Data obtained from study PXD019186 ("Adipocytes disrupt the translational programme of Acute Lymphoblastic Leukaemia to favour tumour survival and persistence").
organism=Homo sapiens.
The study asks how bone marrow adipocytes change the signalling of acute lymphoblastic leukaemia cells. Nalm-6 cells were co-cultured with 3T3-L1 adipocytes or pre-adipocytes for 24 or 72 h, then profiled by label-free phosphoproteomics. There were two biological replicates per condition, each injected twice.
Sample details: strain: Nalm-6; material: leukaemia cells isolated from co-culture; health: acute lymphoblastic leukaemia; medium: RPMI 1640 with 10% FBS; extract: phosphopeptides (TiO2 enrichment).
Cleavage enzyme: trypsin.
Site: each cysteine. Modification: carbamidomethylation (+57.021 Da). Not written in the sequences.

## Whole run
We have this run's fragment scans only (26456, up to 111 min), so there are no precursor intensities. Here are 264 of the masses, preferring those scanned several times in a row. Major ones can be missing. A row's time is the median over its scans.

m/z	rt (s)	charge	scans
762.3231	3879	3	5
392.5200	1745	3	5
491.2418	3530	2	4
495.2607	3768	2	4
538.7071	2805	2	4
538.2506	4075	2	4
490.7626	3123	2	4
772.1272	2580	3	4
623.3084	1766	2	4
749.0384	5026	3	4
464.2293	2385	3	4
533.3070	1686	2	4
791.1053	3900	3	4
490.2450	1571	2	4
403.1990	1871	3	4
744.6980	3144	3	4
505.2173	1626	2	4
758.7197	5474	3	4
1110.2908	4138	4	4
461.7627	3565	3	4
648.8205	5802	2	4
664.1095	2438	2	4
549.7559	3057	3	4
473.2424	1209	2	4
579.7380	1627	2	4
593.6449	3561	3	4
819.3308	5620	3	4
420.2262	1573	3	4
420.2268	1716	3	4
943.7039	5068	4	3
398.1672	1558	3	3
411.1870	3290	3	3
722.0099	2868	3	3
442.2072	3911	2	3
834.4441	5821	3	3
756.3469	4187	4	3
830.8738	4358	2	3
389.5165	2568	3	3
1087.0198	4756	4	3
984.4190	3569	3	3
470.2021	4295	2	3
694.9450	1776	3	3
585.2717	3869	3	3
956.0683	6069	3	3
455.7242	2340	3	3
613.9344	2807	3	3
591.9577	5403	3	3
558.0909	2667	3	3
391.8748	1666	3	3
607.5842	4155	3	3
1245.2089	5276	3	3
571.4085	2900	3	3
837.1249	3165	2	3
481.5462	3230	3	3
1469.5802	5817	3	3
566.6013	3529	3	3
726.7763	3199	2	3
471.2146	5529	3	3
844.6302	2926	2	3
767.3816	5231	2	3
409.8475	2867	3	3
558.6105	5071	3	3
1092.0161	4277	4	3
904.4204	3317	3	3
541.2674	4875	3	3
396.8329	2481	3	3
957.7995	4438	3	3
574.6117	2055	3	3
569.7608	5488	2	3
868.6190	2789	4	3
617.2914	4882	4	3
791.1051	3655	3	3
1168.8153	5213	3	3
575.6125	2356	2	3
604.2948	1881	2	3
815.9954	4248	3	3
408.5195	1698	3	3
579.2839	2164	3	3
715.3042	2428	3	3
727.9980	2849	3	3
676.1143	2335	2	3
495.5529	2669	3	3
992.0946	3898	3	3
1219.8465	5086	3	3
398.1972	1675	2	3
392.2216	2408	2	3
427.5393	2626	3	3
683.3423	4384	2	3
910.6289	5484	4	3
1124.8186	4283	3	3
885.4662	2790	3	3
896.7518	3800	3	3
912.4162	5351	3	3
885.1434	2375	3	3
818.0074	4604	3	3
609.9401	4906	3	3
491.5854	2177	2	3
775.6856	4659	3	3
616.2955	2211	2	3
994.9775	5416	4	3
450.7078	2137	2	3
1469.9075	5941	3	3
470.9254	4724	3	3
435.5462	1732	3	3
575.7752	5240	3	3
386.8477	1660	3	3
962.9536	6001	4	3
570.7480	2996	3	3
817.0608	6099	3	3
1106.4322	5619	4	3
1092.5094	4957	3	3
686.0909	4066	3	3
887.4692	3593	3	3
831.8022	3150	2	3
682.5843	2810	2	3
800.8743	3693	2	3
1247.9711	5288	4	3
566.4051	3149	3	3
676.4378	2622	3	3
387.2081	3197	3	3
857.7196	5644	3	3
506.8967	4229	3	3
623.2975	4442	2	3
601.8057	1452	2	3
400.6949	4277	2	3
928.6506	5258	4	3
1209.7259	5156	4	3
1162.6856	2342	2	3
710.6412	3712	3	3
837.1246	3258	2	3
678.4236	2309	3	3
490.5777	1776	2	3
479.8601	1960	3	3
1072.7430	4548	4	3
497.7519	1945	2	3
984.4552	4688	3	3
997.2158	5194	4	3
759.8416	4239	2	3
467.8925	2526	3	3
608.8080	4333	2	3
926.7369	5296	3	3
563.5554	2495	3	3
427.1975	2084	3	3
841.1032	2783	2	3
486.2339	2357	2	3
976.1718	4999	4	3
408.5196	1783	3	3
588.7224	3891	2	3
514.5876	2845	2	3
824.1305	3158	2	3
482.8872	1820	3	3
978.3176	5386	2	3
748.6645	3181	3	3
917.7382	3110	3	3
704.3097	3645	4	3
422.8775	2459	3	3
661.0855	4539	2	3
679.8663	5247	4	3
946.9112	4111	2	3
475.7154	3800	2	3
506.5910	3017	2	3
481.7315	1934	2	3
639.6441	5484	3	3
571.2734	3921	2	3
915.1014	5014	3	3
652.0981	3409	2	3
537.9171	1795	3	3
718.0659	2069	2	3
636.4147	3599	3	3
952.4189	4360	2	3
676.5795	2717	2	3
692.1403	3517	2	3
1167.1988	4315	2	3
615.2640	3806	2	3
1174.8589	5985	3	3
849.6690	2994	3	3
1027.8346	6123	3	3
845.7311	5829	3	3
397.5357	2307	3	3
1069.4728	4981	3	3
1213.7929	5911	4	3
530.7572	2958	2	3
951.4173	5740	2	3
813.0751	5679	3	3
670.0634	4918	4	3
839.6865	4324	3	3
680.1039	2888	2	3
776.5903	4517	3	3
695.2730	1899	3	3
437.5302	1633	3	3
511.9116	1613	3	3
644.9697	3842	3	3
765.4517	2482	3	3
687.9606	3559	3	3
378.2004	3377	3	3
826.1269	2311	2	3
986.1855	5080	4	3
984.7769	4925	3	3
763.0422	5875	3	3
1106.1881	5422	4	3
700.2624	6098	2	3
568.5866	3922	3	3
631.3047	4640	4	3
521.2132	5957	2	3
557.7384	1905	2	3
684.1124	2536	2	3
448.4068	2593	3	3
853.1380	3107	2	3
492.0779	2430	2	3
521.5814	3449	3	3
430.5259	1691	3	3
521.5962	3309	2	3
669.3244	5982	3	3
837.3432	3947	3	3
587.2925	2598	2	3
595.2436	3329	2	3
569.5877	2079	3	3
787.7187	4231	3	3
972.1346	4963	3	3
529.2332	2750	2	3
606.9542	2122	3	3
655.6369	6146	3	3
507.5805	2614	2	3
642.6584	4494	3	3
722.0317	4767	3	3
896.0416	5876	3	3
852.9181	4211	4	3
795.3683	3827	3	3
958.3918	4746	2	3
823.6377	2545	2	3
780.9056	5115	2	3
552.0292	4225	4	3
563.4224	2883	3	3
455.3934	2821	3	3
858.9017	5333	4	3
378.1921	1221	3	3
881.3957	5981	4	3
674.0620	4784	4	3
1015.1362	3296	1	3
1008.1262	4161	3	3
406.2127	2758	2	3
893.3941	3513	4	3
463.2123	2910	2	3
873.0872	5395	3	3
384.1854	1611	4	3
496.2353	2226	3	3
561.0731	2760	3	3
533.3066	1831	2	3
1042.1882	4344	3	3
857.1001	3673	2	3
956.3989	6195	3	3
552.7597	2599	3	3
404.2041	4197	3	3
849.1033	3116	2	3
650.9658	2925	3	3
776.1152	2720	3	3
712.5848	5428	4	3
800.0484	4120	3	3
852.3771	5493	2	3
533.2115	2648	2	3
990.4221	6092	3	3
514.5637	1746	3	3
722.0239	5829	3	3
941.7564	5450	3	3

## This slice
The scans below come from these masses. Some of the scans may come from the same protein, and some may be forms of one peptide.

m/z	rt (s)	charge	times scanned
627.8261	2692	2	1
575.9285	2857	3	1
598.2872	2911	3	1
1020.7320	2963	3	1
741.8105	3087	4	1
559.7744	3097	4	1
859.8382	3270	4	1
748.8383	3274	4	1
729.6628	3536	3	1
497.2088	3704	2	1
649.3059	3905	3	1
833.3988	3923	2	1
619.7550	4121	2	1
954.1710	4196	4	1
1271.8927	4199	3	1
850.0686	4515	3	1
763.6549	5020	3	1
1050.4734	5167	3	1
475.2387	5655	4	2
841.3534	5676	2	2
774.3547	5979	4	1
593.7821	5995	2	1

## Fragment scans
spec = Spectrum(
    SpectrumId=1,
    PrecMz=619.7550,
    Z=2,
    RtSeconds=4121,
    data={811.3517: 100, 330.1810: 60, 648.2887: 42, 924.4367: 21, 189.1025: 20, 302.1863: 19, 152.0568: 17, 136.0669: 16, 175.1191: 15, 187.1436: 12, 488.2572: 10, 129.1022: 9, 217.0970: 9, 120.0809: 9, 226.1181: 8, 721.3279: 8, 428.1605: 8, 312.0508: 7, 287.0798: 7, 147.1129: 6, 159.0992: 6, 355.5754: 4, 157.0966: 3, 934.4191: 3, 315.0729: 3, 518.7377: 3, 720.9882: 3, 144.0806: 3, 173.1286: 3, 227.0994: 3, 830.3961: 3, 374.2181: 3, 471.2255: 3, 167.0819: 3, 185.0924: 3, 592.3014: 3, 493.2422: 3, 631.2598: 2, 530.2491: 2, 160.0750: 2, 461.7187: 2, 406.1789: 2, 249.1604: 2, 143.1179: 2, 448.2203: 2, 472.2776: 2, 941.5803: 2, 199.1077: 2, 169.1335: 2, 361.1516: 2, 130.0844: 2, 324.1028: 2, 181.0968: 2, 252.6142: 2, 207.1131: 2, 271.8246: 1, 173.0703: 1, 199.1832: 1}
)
Peaks accounted for: 175.1191 is y1 +R, 374.2181 is y3 +QA, 488.2572 is y4 +N, 648.2887 is y5 +C, 811.3517 is y6 +Y, 406.1789 is y6^2, 924.4367 is y7 +L, 315.0729 is b2 +S[Phospho]F, 428.1605 is b3 +L, 631.2598 is y5-17, 217.0970 is b2-98, 330.1810 is b3-98, 493.2422 is b4-98, 287.0798 is a2, 324.1028 is YC internal, 120.0809 is F immonium
Best candidate: S[Phospho]FLYCNQAR
Match probability: 0.99
Source protein: Retinoic acid-induced protein 1 (RAI1, Q7Z5J4)

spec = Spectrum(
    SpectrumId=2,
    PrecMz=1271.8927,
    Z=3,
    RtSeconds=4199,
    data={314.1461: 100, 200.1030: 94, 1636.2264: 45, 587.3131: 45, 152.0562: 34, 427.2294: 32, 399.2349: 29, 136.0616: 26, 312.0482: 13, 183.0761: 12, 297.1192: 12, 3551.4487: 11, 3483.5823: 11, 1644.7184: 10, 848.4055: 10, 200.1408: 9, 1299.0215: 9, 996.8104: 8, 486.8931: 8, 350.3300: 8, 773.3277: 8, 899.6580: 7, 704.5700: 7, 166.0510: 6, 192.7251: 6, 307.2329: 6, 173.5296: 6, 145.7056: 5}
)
Peaks accounted for: 587.3131 is y5, 848.4055 is y8 +SSS, 200.1030 is b2 +AQ, 314.1461 is b3 +N, 427.2294 is b4 +L, 183.0761 is b2-17, 297.1192 is b3-17, 399.2349 is a4
Best candidate: AQNLPDSS[Phospho]PTQNYISMHSSQNVQTQESSSPQSQK
Match probability: 0.15
Other possibilities: AQNLPDSSPTQNYISMHSSQNVQT[Phospho]QESSSPQSQK [0.10]; AQNLPDSSPTQNYISMHSSQNVQTQESSS[Phospho]PQSQK [0.10]; AQNLPDSSPTQNY[Phospho]ISMHSSQNVQTQESSSPQSQK [0.05]
These differ only in where the modification sits.
Source protein: Glutamine and serine-rich protein 1 (QSER1, Q2KHR3), if the peptide is right

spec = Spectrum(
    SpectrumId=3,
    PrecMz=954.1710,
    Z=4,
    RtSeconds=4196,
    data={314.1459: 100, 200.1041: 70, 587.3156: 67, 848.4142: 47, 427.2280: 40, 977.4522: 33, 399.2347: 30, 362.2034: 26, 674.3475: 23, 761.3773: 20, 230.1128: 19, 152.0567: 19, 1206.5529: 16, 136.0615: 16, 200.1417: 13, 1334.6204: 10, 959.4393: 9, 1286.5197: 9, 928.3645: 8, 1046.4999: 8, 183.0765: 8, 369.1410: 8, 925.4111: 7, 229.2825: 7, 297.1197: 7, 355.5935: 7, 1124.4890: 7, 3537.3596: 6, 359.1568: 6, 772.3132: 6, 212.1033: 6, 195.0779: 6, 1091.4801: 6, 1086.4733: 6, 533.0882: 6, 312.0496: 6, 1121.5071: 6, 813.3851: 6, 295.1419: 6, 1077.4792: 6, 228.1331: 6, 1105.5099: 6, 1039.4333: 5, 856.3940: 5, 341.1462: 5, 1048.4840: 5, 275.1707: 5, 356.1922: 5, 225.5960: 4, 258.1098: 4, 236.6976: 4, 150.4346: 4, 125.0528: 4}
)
Peaks accounted for: 275.1707 is y2 +QK, 362.2034 is y3 +S, 587.3156 is y5 +PQ, 674.3475 is y6 +S, 761.3773 is y7 +S, 848.4142 is y8 +S, 977.4522 is y9 +E, 1105.5099 is y10 +Q, 1206.5529 is y11 +T, 1334.6204 is y12 +Q, 200.1041 is b2 +AQ, 314.1459 is b3 +N, 427.2280 is b4 +L, 959.4393 is y9-18, 183.0765 is b2-17, 297.1197 is b3-17, 399.2347 is a4, 212.1033 is TQ-18 internal, 228.1331 is NL internal, 230.1128 is TQ internal, 258.1098 is QE internal, 341.1462 is TQE-18 internal, 356.1922 is QNL internal, 359.1568 is TQE internal
Best candidate: AQNLPDSS[Phospho]PTQNYISMHSSQNVQTQESSSPQSQK
Match probability: 0.25
Other possibilities: AQNLPDSSPTQNYIS[Phospho]MHSSQNVQTQESSSPQSQK [0.20]; AQNLPDSSPTQNYISMHS[Phospho]SQNVQTQESSSPQSQK [0.10]; AQNLPDSSPT[Phospho]QNYISMHSSQNVQTQESSSPQSQK [0.10]
These differ only in where the modification sits.
Source protein: Glutamine and serine-rich protein 1 (QSER1, Q2KHR3), if the peptide is right

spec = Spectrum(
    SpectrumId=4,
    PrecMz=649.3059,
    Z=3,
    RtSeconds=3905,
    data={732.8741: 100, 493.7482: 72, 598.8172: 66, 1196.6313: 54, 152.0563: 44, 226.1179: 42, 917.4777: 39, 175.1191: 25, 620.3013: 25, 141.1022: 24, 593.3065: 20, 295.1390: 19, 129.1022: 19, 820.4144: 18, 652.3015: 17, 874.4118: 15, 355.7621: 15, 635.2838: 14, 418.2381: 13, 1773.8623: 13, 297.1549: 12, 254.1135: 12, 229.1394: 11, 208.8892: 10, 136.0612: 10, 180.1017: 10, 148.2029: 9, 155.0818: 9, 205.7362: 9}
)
Peaks accounted for: 175.1191 is y1 +R, 418.2381 is y3 +KD, 620.3013 is y5 +SD, 820.4144 is y7 +SL, 917.4777 is y8 +P, 226.1179 is b3 +APG, 297.1549 is b4 +A, 652.3015 is b8, 493.7482 is y9-98^2, 1196.6313 is y11-98, 598.8172 is y11-98^2, 732.8741 is y14-98^2, 635.2838 is b8-17, 141.1022 is a2, 155.0818 is PG internal
Best candidate: APGASPGNPLS[Phospho]PSLSDKDR
Match probability: 0.99
Source protein: Retinoic acid-induced protein 1 (RAI1, Q7Z5J4)

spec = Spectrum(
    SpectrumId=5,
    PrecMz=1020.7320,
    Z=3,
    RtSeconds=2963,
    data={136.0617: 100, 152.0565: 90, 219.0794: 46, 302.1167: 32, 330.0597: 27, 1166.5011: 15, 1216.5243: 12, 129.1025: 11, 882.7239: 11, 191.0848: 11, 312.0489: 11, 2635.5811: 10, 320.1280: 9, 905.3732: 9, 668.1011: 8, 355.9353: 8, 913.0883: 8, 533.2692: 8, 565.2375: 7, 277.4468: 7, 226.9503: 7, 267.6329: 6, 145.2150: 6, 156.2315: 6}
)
Peaks accounted for: 533.2692 is y5, 219.0794 is b2 +M[Oxidation]A, 320.1280 is b3 +T, 129.1025 is y1-18, 302.1167 is b3-18, 191.0848 is a2
Best candidate: M[Oxidation]ATLTSGGEKPNKDLES[Phospho]CS[Phospho]DDDNQGSK
Match probability: 0.15
Other possibilities: M[Oxidation]ATLTS[Phospho]GGEKPNKDLES[Phospho]CSDDDNQGSK [0.10]; M[Oxidation]ATLTS[Phospho]GGEKPNKDLESCS[Phospho]DDDNQGSK [0.10]; M[Oxidation]ATLT[Phospho]SGGEKPNKDLES[Phospho]CSDDDNQGSK [0.05]
These differ only in where the modification sits.
Source protein: G patch domain-containing protein 4 (GPATCH4, Q5T3I0), if the peptide is right

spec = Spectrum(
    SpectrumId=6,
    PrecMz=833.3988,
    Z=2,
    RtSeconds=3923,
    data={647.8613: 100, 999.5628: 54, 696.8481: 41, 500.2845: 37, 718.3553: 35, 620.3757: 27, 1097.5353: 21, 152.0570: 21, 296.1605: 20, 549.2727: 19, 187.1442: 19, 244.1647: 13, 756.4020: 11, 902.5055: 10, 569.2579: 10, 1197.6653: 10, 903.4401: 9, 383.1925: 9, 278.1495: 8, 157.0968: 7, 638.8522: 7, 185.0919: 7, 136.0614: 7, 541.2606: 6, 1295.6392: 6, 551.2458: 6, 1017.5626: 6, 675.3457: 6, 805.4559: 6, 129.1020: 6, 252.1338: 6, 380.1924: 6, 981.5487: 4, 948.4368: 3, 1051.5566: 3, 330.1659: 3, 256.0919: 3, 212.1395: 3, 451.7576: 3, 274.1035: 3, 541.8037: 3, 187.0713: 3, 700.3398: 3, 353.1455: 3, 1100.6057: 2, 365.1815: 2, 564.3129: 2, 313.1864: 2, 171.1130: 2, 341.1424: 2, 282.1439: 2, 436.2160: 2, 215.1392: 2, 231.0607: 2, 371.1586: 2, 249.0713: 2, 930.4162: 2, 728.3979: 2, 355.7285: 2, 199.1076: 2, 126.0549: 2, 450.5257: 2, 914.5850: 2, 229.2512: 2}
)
Peaks accounted for: 244.1647 is y2 +PK, 718.3553 is y6, 903.4401 is y8 +GQ, 1097.5353 is y10 +PP, 549.2727 is y10^2, 1295.6392 is y12 +PT, 696.8481 is y13^2 +P, 187.0713 is b2 +GE, 274.1035 is b3 +S, 371.1586 is b4 +P, 569.2579 is b6 +PT, 948.4368 is b10, 129.1020 is y1-18, 313.1864 is y3-98, 620.3757 is y6-98, 700.3398 is y6-18, 805.4559 is y8-98, 902.5055 is y9-98, 451.7576 is y9-98^2, 999.5628 is y10-98, 500.2845 is y10-98^2, 1100.6057 is y11-98, 1197.6653 is y12-98, 647.8613 is y13-98^2, 256.0919 is b3-18, 353.1455 is b4-18, 551.2458 is b6-18, 930.4162 is b10-18, 541.2606 is a6, 157.0968 is SP-28 internal, 171.1130 is PT-28 internal, 185.0919 is SP internal, 199.1076 is PT internal, 252.1338 is PPG internal, 278.1495 is PPT-18 internal, 282.1439 is SPP internal, 296.1605 is PPT internal, 380.1924 is PPGQ internal, 383.1925 is SPPT internal
Best candidate: GESPPTPPGQPPIS[Phospho]PK
Match probability: 0.99
Source protein: Phosphatidylinositol 3,4,5-trisphosphate 5-phosphatase 1 (INPP5D, Q92835)

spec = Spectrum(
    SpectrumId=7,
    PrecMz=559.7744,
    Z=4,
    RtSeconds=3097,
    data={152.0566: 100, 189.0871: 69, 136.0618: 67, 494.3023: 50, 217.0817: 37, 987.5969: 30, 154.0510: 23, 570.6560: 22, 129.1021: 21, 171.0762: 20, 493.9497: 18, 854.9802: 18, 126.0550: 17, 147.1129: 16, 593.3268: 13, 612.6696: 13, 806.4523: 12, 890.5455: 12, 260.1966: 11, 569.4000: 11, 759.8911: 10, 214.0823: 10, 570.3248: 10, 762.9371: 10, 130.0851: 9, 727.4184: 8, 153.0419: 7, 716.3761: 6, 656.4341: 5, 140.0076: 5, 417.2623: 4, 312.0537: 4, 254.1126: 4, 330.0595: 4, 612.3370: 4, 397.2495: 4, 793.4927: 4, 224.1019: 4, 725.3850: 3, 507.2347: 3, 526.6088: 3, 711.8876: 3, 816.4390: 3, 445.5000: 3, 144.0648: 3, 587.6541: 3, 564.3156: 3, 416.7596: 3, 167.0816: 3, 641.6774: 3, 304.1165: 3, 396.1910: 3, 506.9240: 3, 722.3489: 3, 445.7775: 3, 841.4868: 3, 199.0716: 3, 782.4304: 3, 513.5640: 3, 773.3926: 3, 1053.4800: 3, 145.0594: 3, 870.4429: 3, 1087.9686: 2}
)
Peaks accounted for: 147.1129 is y1 +K, 260.1966 is y2 +L, 569.4000 is y5 +PLV, 656.4341 is y6 +S, 793.4927 is y7 +H, 397.2495 is y7^2, 890.5455 is y8 +P, 445.7775 is y8^2, 987.5969 is y9 +P, 494.3023 is y9^2, 727.4184 is y14^2, 762.9371 is y15^2 +A, 806.4523 is y16^2 +S, 854.9802 is y17^2 +P, 570.3248 is y17^3, 217.0817 is b2 +SE, 304.1165 is b3 +S, 129.1021 is y1-18, 130.0851 is y1-17, 199.0716 is b2-18, 189.0871 is a2, 145.0594 is SG internal, 507.2347 is PSAGGH internal
Best candidate: SESGS[Phospho]PSAGGHSKPPHSPLVLK
Match probability: 0.95
Source protein: Myc proto-oncogene protein (MYC, P01106)

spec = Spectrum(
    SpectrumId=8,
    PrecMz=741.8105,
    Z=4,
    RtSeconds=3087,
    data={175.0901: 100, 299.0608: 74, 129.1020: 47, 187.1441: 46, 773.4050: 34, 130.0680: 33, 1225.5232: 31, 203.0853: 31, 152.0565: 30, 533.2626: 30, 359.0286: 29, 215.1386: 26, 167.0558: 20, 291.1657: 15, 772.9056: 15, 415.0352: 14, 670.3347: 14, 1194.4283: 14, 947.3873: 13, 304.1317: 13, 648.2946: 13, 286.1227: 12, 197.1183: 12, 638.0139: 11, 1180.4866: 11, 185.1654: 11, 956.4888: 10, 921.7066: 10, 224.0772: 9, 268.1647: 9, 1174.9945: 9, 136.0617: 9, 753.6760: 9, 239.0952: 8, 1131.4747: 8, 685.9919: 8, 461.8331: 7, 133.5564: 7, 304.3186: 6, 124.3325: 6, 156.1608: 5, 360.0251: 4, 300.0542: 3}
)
Peaks accounted for: 291.1657 is y3 +GSK, 533.2626 is y5 +NQ, 648.2946 is y6 +D, 1180.4866 is y21^2, 203.0853 is b2 +MA, 304.1317 is b3 +T, 129.1020 is y1-18, 1194.4283 is y11-98, 1131.4747 is y21-98^2, 1174.9945 is y22-98^2, 1225.5232 is y23-98^2, 286.1227 is b3-18, 175.0901 is a2
Best candidate: MATLTSGGEKPNKDLESCS[Phospho]DDDNQGSK
Match probability: 0.60
Other possibilities: MATLTSGGEKPNKDLES[Phospho]CSDDDNQGSK [0.30]
These differ only in where the modification sits.
Source protein: G patch domain-containing protein 4 (GPATCH4, Q5T3I0)

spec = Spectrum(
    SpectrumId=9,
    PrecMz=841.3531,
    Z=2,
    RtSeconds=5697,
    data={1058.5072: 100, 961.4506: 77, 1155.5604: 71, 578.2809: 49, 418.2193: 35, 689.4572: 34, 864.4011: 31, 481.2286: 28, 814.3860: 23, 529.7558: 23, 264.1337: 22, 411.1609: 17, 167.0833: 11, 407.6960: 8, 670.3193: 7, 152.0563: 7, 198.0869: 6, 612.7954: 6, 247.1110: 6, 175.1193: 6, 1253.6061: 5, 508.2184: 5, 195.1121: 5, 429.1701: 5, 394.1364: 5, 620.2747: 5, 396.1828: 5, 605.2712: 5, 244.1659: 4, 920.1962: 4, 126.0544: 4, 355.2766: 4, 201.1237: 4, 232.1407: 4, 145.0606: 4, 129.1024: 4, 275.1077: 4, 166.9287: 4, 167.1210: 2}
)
Peaks accounted for: 175.1193 is y1 +R, 232.1407 is y2 +G, 418.2193 is y3 +W, 620.2747 is y5 +SD, 864.4011 is y7 +PF, 961.4506 is y8 +P, 481.2286 is y8^2, 1058.5072 is y9 +P, 529.7558 is y9^2, 1155.5604 is y10 +P, 578.2809 is y10^2, 145.0606 is b2 +SG, 612.7954 is y11-98^2, 429.1701 is b5-98, 195.1121 is PP internal
Best candidate: SGTNS[Phospho]PPPPFSDWGR
Match probability: 0.95
Source protein: F-box only protein 4 (FBXO4, Q9UKT5)

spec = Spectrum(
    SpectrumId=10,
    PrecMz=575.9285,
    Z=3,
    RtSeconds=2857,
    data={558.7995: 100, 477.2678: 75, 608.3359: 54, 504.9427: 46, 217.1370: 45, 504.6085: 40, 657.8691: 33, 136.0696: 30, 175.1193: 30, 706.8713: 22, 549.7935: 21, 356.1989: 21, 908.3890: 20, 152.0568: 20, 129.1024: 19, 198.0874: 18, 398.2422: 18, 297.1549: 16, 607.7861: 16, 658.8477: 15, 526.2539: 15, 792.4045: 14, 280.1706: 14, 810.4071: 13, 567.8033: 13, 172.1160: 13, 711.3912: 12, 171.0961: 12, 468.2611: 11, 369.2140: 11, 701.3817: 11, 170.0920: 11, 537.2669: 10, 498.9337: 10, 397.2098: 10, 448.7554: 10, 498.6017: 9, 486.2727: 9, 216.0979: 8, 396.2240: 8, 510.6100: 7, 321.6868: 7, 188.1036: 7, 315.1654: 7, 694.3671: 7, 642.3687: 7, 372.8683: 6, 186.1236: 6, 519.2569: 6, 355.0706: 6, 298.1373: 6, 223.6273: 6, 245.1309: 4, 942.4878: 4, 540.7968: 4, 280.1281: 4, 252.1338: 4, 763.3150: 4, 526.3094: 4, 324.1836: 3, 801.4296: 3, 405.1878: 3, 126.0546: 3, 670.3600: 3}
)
Peaks accounted for: 175.1193 is y1 +R, 223.6273 is y3^2 +RD, 280.1706 is y4^2 +I, 216.0979 is b2 +QS, 315.1654 is b3 +V, 642.3687 is y5-98, 321.6868 is y5-98^2, 405.1878 is y6-98^2, 526.2539 is y9-98^2, 607.7861 is y10-98^2, 198.0874 is b2-18, 297.1549 is b3-18, 298.1373 is b3-17, 396.2240 is b4-18, 397.2098 is b4-17, 801.4296 is b8-18, 188.1036 is a2
Best candidate: QSVVYGGKS[Phospho]T[Phospho]IRDR
Match probability: 0.75
Other possibilities: QSVVY[Phospho]GGKST[Phospho]IRDR [0.20]
These differ only in where the modification sits.
Source protein: U4/U6 small nuclear ribonucleoprotein Prp31 (PRPF31, Q8WWY3)

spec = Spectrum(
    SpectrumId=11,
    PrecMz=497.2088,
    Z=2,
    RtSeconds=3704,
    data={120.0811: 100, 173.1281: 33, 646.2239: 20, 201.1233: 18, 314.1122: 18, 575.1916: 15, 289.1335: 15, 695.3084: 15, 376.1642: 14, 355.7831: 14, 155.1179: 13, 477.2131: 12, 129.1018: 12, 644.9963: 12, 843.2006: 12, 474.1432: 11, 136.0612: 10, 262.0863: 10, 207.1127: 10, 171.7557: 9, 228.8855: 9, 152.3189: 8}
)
Peaks accounted for: 314.1122 is y2 +KS[Phospho], 474.1432 is y3 +C, 575.1916 is y4 +T, 646.2239 is y5 +A, 201.1233 is b2 +LS, 376.1642 is y3-98, 477.2131 is y4-98, 173.1281 is a2, 262.0863 is TC internal, 289.1335 is CK internal, 120.0811 is F immonium
Best candidate: LSFATCKS[Phospho]
Match probability: 0.98
Source protein: Protein Mis18-alpha (MIS18A, Q9NYP9)

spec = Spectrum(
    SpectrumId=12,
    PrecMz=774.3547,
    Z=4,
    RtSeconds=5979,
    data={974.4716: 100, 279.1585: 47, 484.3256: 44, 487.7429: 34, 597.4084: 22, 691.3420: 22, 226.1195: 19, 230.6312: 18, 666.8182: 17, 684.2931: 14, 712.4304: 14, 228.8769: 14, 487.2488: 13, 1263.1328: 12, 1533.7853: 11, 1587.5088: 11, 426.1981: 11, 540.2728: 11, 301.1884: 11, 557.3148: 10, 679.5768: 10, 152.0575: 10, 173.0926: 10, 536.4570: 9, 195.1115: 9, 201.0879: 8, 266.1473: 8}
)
Peaks accounted for: 301.1884 is y3 +GPK, 691.3420 is y6 +FQD, 974.4716 is y8 +PW, 487.7429 is y8^2, 684.2931 is b8-98, 426.1981 is PNVD internal
Best candidate: S[Phospho]NSGLGGEVSGVMSKPNVDPQPWFQDGPK
Match probability: 0.40
Other possibilities: SNS[Phospho]GLGGEVSGVMSKPNVDPQPWFQDGPK [0.10]; SNSGLGGEVSGVMS[Phospho]KPNVDPQPWFQDGPK [0.05]
These differ only in where the modification sits.
Source protein: LIM domain-containing protein 1 (LIMD1, Q9UGP4), if the peptide is right

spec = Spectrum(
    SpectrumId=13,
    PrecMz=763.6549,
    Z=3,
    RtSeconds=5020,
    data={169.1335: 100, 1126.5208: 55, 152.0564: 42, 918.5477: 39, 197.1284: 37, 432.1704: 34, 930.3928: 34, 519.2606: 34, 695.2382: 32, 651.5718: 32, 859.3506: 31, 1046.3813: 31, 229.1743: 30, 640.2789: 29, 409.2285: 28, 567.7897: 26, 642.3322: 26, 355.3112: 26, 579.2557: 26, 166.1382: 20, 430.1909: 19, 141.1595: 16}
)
Peaks accounted for: 519.2606 is y5, 1046.3813 is y10, 695.2382 is b7
Best candidate: AASS[Phospho]PSNPAALPVASDSS[Phospho]PMGSK
Match probability: 0.25
Other possibilities: AASS[Phospho]PSNPAALPVASDS[Phospho]SPMGSK [0.10]; AASS[Phospho]PSNPAALPVAS[Phospho]DSSPMGSK [0.05]
These differ only in where the modification sits.
Source protein: Retinoic acid-induced protein 1 (RAI1, Q7Z5J4), if the peptide is right

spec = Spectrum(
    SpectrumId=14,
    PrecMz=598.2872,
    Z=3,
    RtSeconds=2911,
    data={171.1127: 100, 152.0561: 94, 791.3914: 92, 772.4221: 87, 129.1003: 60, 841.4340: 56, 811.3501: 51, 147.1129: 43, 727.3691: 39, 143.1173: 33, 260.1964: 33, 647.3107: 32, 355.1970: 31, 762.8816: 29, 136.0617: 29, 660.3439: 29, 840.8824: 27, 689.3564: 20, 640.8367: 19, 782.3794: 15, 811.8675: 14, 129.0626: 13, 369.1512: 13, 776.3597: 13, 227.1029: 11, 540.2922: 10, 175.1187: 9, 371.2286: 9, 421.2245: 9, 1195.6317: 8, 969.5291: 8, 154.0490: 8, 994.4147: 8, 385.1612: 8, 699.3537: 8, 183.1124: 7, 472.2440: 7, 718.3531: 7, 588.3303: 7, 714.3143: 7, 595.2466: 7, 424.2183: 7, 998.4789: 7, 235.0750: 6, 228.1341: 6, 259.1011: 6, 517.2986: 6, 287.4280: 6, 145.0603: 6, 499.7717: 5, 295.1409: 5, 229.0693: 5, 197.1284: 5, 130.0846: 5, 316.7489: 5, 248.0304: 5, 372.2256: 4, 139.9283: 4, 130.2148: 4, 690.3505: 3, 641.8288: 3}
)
Peaks accounted for: 147.1129 is y1 +K, 260.1964 is y2 +L, 517.2986 is y4 +QE, 588.3303 is y5 +A, 772.4221 is y7 +PS, 647.3107 is y11^2, 776.3597 is y15^2, 811.8675 is y16^2 +A, 171.1127 is b2 +LG, 130.0846 is y1-17, 371.2286 is y3-18, 841.4340 is y8-98, 421.2245 is y8-98^2, 969.5291 is y9-98, 1195.6317 is y11-98, 641.8288 is y12-98^2, 727.3691 is y15-98^2, 762.8816 is y16-98^2, 791.3914 is y17-98^2, 718.3531 is b16-98^2, 143.1173 is a2, 145.0603 is GS internal, 227.1029 is PE internal, 355.1970 is PEK internal
Best candidate: LGAGGGSPEKS[Phospho]PSAQELK
Match probability: 0.98
Source protein: E3 ubiquitin-protein ligase CHIP (STUB1, Q9UNE7)

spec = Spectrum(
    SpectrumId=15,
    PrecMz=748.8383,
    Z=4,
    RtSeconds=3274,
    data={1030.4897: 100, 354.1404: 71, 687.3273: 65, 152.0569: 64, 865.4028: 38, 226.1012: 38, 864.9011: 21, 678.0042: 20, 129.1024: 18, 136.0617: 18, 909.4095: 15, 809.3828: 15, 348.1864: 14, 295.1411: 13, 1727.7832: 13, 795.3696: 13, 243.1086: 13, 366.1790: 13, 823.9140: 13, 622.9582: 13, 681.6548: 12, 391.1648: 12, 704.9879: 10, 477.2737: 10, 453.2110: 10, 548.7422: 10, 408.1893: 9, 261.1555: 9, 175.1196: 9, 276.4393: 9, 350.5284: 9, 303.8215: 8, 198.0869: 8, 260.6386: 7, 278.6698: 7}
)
Peaks accounted for: 261.1555 is y2 +NK, 348.1864 is y3 +S, 795.3696 is y7, 909.4095 is y8 +N, 864.9011 is y16^2, 1030.4897 is y19^2 +PPH, 687.3273 is y19^3, 243.1086 is b2 +QN, 129.1024 is y1-18, 354.1404 is b3-17, 453.2110 is b4-17, 865.4028 is y16^2+i
Best candidate: QNQVAS[Phospho]PQPPHPGEITNAHNSSCISNK
Match probability: 0.90
Source protein: SURP and G-patch domain-containing protein 1 (SUGP1, Q8IWZ8)

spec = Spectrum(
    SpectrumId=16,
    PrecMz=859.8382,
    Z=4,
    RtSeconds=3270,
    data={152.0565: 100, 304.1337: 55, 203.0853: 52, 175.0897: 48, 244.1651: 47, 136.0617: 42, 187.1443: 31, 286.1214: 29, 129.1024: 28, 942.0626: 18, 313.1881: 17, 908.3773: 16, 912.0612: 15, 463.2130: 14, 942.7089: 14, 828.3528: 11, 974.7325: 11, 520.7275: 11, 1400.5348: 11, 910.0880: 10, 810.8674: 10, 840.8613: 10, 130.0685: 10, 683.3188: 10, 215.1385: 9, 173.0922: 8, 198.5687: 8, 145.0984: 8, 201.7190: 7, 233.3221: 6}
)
Peaks accounted for: 244.1651 is y2 +PK, 683.3188 is y6, 463.2130 is y8^2 +NQ, 520.7275 is y9^2 +D, 203.0853 is b2 +MA, 304.1337 is b3 +T, 129.1024 is y1-18, 313.1881 is y3-98, 908.3773 is y8-17, 286.1214 is b3-18, 175.0897 is a2, 145.0984 is AT-28 internal, 173.0922 is AT internal, 187.1443 is TL-28 internal, 215.1385 is TL internal
Best candidate: MATLTS[Phospho]GGEKPNKDLES[Phospho]CSDDDNQGSKS[Phospho]PK
Match probability: 0.20
Other possibilities: MATLTS[Phospho]GGEKPNKDLESCS[Phospho]DDDNQGSKS[Phospho]PK [0.20]; MATLTSGGEKPNKDLES[Phospho]CS[Phospho]DDDNQGSKS[Phospho]PK [0.15]; MATLT[Phospho]SGGEKPNKDLES[Phospho]CSDDDNQGSKS[Phospho]PK [0.05]
These differ only in where the modification sits.
Source protein: G patch domain-containing protein 4 (GPATCH4, Q5T3I0), if the peptide is right

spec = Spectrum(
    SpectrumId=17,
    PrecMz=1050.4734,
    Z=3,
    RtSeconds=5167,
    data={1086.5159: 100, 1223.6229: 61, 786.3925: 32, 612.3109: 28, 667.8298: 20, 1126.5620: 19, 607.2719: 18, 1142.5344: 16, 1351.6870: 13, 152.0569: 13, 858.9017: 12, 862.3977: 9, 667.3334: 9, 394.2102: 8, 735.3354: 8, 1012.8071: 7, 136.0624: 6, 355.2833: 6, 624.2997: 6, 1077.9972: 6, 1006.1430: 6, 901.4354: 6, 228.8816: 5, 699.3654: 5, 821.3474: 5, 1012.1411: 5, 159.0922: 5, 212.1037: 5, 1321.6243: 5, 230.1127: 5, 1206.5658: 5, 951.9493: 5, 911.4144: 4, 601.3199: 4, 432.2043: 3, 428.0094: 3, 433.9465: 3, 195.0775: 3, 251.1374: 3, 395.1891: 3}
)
Peaks accounted for: 432.2043 is y3 +PCR, 699.3654 is y6 +PLG, 786.3925 is y7 +S, 901.4354 is y8 +D, 1126.5620 is y10 +PK, 1223.6229 is y11 +P, 612.3109 is y11^2, 1351.6870 is y12 +Q, 858.9017 is y15^2 +SYD, 951.9493 is y16^2 +W, 1086.5159 is y19^2 +PTA, 230.1127 is b2 +QT, 667.3334 is y12-18^2, 667.8298 is y12-17^2, 1077.9972 is y19-17^2, 212.1037 is b2-18, 624.2997 is b6-98, 159.0922 is W immonium
Best candidate: QTLS[Phospho]PDQQPTAWSYDQPPKDSPLGPCR
Match probability: 0.90
Source protein: Phosphatidylinositol 3,4,5-trisphosphate 5-phosphatase 1 (INPP5D, Q92835)

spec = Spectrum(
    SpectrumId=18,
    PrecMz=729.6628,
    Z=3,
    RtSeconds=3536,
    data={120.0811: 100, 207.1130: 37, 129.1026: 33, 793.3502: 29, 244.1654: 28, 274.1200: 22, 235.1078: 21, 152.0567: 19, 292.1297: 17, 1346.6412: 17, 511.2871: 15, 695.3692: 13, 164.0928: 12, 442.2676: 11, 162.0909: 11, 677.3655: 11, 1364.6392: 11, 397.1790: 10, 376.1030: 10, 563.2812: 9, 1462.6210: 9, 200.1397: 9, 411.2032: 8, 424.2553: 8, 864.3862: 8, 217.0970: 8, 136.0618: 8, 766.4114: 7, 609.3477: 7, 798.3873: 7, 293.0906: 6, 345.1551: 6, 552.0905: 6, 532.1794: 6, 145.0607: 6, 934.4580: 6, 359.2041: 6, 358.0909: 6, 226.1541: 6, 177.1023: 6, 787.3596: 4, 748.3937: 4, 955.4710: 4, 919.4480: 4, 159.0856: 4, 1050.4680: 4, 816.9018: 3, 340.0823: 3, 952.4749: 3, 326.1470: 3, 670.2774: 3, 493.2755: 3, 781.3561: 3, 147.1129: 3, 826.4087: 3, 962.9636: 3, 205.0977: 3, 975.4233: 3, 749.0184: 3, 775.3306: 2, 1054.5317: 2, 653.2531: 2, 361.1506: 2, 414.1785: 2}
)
Peaks accounted for: 147.1129 is y1 +K, 244.1654 is y2 +P, 442.2676 is y4 +PT, 793.3502 is y7 +PSS[Phospho], 397.1790 is y7^2, 864.3862 is y8 +A, 1462.6210 is y14, 235.1078 is b2 +FS, 292.1297 is b3 +G, 129.1026 is y1-18, 226.1541 is y2-18, 424.2553 is y4-18, 511.2871 is y5-98, 695.3692 is y7-98, 766.4114 is y8-98, 975.4233 is y9-18, 952.4749 is y10-98, 1364.6392 is y14-98, 217.0970 is b2-18, 274.1200 is b3-18, 781.3561 is b16-17^2, 207.1130 is a2, 145.0607 is SG internal, 177.1023 is GF-28 internal, 200.1397 is AK internal, 205.0977 is GF internal, 326.1470 is PNN internal, 120.0811 is F immonium
Best candidate: FSGFSAKPNNSGEAPSS[Phospho]PTPK
Match probability: 0.95
Source protein: DNA ligase 3 (LIG3, P49916)

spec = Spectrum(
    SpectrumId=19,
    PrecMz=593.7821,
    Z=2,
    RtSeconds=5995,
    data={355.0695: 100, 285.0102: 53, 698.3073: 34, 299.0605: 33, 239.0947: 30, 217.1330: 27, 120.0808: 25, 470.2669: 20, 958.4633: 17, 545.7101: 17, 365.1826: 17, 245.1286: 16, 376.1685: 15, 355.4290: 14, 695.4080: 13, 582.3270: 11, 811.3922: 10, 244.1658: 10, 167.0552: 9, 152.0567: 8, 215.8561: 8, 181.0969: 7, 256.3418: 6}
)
Peaks accounted for: 244.1658 is y2 +PK, 698.3073 is y6, 811.3922 is y7 +L, 958.4633 is y8 +F, 376.1685 is b3 +MPF, 120.0808 is F immonium
Best candidate: MPFLSISS[Phospho]PK
Match probability: 0.60
Other possibilities: MPFLSIS[Phospho]SPK [0.20]; MPFLS[Phospho]ISSPK [0.10]
These differ only in where the modification sits.
Source protein: Neuroblast differentiation-associated protein AHNAK (AHNAK, Q09666)

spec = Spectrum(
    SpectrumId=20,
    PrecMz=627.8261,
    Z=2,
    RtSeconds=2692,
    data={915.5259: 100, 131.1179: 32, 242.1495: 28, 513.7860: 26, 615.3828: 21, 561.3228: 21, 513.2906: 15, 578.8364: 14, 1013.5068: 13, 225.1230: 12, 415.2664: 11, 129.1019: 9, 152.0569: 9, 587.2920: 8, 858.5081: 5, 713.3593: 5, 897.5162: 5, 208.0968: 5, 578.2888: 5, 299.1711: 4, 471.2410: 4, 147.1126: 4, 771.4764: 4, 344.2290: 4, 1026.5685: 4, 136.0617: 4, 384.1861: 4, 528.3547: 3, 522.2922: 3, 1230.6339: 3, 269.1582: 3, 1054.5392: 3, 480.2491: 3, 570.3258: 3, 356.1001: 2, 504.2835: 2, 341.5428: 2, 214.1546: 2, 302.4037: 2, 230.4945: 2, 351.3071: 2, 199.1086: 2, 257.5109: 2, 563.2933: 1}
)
Peaks accounted for: 147.1126 is y1 +K, 713.3593 is y6, 1013.5068 is y10, 242.1495 is b2 +LQ, 299.1711 is b3 +G, 129.1019 is y1-18, 344.2290 is y3-98, 415.2664 is y4-98, 528.3547 is y5-98, 615.3828 is y6-98, 771.4764 is y8-98, 858.5081 is y9-98, 915.5259 is y10-98, 522.2922 is y11-98^2, 225.1230 is b2-17, 214.1546 is a2, 578.8364 is parent-98^2
Best candidate: LQGSGVSLAS[Phospho]KK
Match probability: 0.98
Source protein: Neuroblast differentiation-associated protein AHNAK (AHNAK, Q09666)

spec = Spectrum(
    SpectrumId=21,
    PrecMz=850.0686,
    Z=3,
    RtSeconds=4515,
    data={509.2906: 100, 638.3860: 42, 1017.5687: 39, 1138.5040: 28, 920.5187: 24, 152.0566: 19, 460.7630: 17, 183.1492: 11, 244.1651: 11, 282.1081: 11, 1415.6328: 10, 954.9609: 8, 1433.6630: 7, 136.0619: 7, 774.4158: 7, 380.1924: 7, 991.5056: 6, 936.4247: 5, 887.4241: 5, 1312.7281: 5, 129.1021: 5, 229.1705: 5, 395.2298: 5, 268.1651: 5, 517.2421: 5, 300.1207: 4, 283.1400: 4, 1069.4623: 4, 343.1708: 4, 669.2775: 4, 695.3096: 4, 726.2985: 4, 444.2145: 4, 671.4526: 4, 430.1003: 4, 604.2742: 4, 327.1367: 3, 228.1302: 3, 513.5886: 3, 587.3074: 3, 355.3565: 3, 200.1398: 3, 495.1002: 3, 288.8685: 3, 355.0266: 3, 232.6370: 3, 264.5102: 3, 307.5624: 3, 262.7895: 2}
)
Peaks accounted for: 244.1651 is y2 +PK, 638.3860 is y6, 920.5187 is y9 +PGQ, 460.7630 is y9^2, 1017.5687 is y10 +P, 509.2906 is y10^2, 1312.7281 is y13 +PPT, 300.1207 is b3 +DSP, 1069.4623 is b10, 129.1021 is y1-18, 282.1081 is b3-18, 1138.5040 is b11-98, 1433.6630 is b14-98, 268.1651 is PLG internal, 283.1400 is PGQ internal, 343.1708 is RGE internal, 380.1924 is PPGQ internal, 395.2298 is PPIS internal
Best candidate: DSPLGPCRGES[Phospho]PPTPPGQPPISPK
Match probability: 0.90
Source protein: Phosphatidylinositol 3,4,5-trisphosphate 5-phosphatase 1 (INPP5D, Q92835)

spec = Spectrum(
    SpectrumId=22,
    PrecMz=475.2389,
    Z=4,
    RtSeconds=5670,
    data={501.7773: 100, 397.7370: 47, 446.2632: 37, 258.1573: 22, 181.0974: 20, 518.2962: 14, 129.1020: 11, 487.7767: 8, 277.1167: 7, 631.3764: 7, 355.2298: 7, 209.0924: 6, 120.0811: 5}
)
Peaks accounted for: 258.1573 is y4^2, 518.2962 is b4, 631.3764 is b5 +L, 397.7370 is y7-98^2, 446.2632 is y8-98^2, 277.1167 is FE internal, 120.0811 is F immonium
Best candidate: KFELLPT[Phospho]PPLS[Phospho]PSRR
Match probability: 0.85
Source protein: Myc proto-oncogene protein (MYC, P01106)

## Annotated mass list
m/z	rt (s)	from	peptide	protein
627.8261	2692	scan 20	LQGSGVSLAS[Phospho]KK	AHNAK
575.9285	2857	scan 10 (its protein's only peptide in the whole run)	QSVVYGGKS[Phospho]T[Phospho]IRDR (site uncertain)	PRPF31 (rests on one peptide)
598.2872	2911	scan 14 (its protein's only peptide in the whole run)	LGAGGGSPEKS[Phospho]PSAQELK	STUB1 (rests on one peptide)
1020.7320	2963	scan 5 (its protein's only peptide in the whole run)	M[Oxidation]ATLTSGGEKPNKDLES[Phospho]CS[Phospho]DDDNQGSK (only a guess)	GPATCH4, if the peptide is right (rests on one peptide)
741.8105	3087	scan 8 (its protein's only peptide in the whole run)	MATLTSGGEKPNKDLESCS[Phospho]DDDNQGSK (site uncertain)	GPATCH4 (rests on one peptide)
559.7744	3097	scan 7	SESGS[Phospho]PSAGGHSKPPHSPLVLK	MYC
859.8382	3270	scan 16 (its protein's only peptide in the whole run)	MATLTS[Phospho]GGEKPNKDLES[Phospho]CSDDDNQGSKS[Phospho]PK (only a guess)	GPATCH4, if the peptide is right (rests on one peptide)
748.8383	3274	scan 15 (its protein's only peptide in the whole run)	QNQVAS[Phospho]PQPPHPGEITNAHNSSCISNK	SUGP1 (rests on one peptide)
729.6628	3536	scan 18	FSGFSAKPNNSGEAPSS[Phospho]PTPK	LIG3
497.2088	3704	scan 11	LSFATCKS[Phospho]	MIS18A
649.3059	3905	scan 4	APGASPGNPLS[Phospho]PSLSDKDR	RAI1
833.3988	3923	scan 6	GESPPTPPGQPPIS[Phospho]PK	INPP5D
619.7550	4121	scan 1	S[Phospho]FLYCNQAR	RAI1
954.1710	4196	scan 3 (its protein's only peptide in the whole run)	AQNLPDSS[Phospho]PTQNYISMHSSQNVQTQESSSPQSQK (only a guess)	QSER1, if the peptide is right (rests on one peptide)
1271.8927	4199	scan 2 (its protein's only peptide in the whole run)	AQNLPDSS[Phospho]PTQNYISMHSSQNVQTQESSSPQSQK (only a guess)	QSER1, if the peptide is right (rests on one peptide)
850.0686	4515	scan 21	DSPLGPCRGES[Phospho]PPTPPGQPPISPK	INPP5D
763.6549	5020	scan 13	AASS[Phospho]PSNPAALPVASDSS[Phospho]PMGSK (only a guess)	RAI1, if the peptide is right
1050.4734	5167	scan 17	QTLS[Phospho]PDQQPTAWSYDQPPKDSPLGPCR	INPP5D
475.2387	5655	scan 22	KFELLPT[Phospho]PPLS[Phospho]PSRR	MYC
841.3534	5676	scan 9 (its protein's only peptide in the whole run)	SGTNS[Phospho]PPPPFSDWGR	FBXO4 (rests on one peptide)
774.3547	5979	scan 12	S[Phospho]NSGLGGEVSGVMSKPNVDPQPWFQDGPK (only a guess)	LIMD1, if the peptide is right
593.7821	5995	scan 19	MPFLSISS[Phospho]PK (site uncertain)	AHNAK

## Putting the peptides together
- Scans 1 and 4: 2 peptides of Retinoic acid-induced protein 1 (RAI1, Q7Z5J4). These scans cover residues 528-536 and 1348-1366 of its 1906 residues. Scan 13 may belong here too.
- Scans 6, 17 and 21: 3 peptides of Phosphatidylinositol 3,4,5-trisphosphate 5-phosphatase 1 (INPP5D, Q92835). These scans cover residues 931-973 of its 1189 residues.
- Scans 7 and 22: 2 peptides of Myc proto-oncogene protein (MYC, P01106). These scans cover residues 67-81 and 292-313 of its 454 residues.
- Scans 19 and 20: 2 peptides of Neuroblast differentiation-associated protein AHNAK (AHNAK, Q09666). These scans cover residues 3405-3414 and 5848-5859 of its 5890 residues.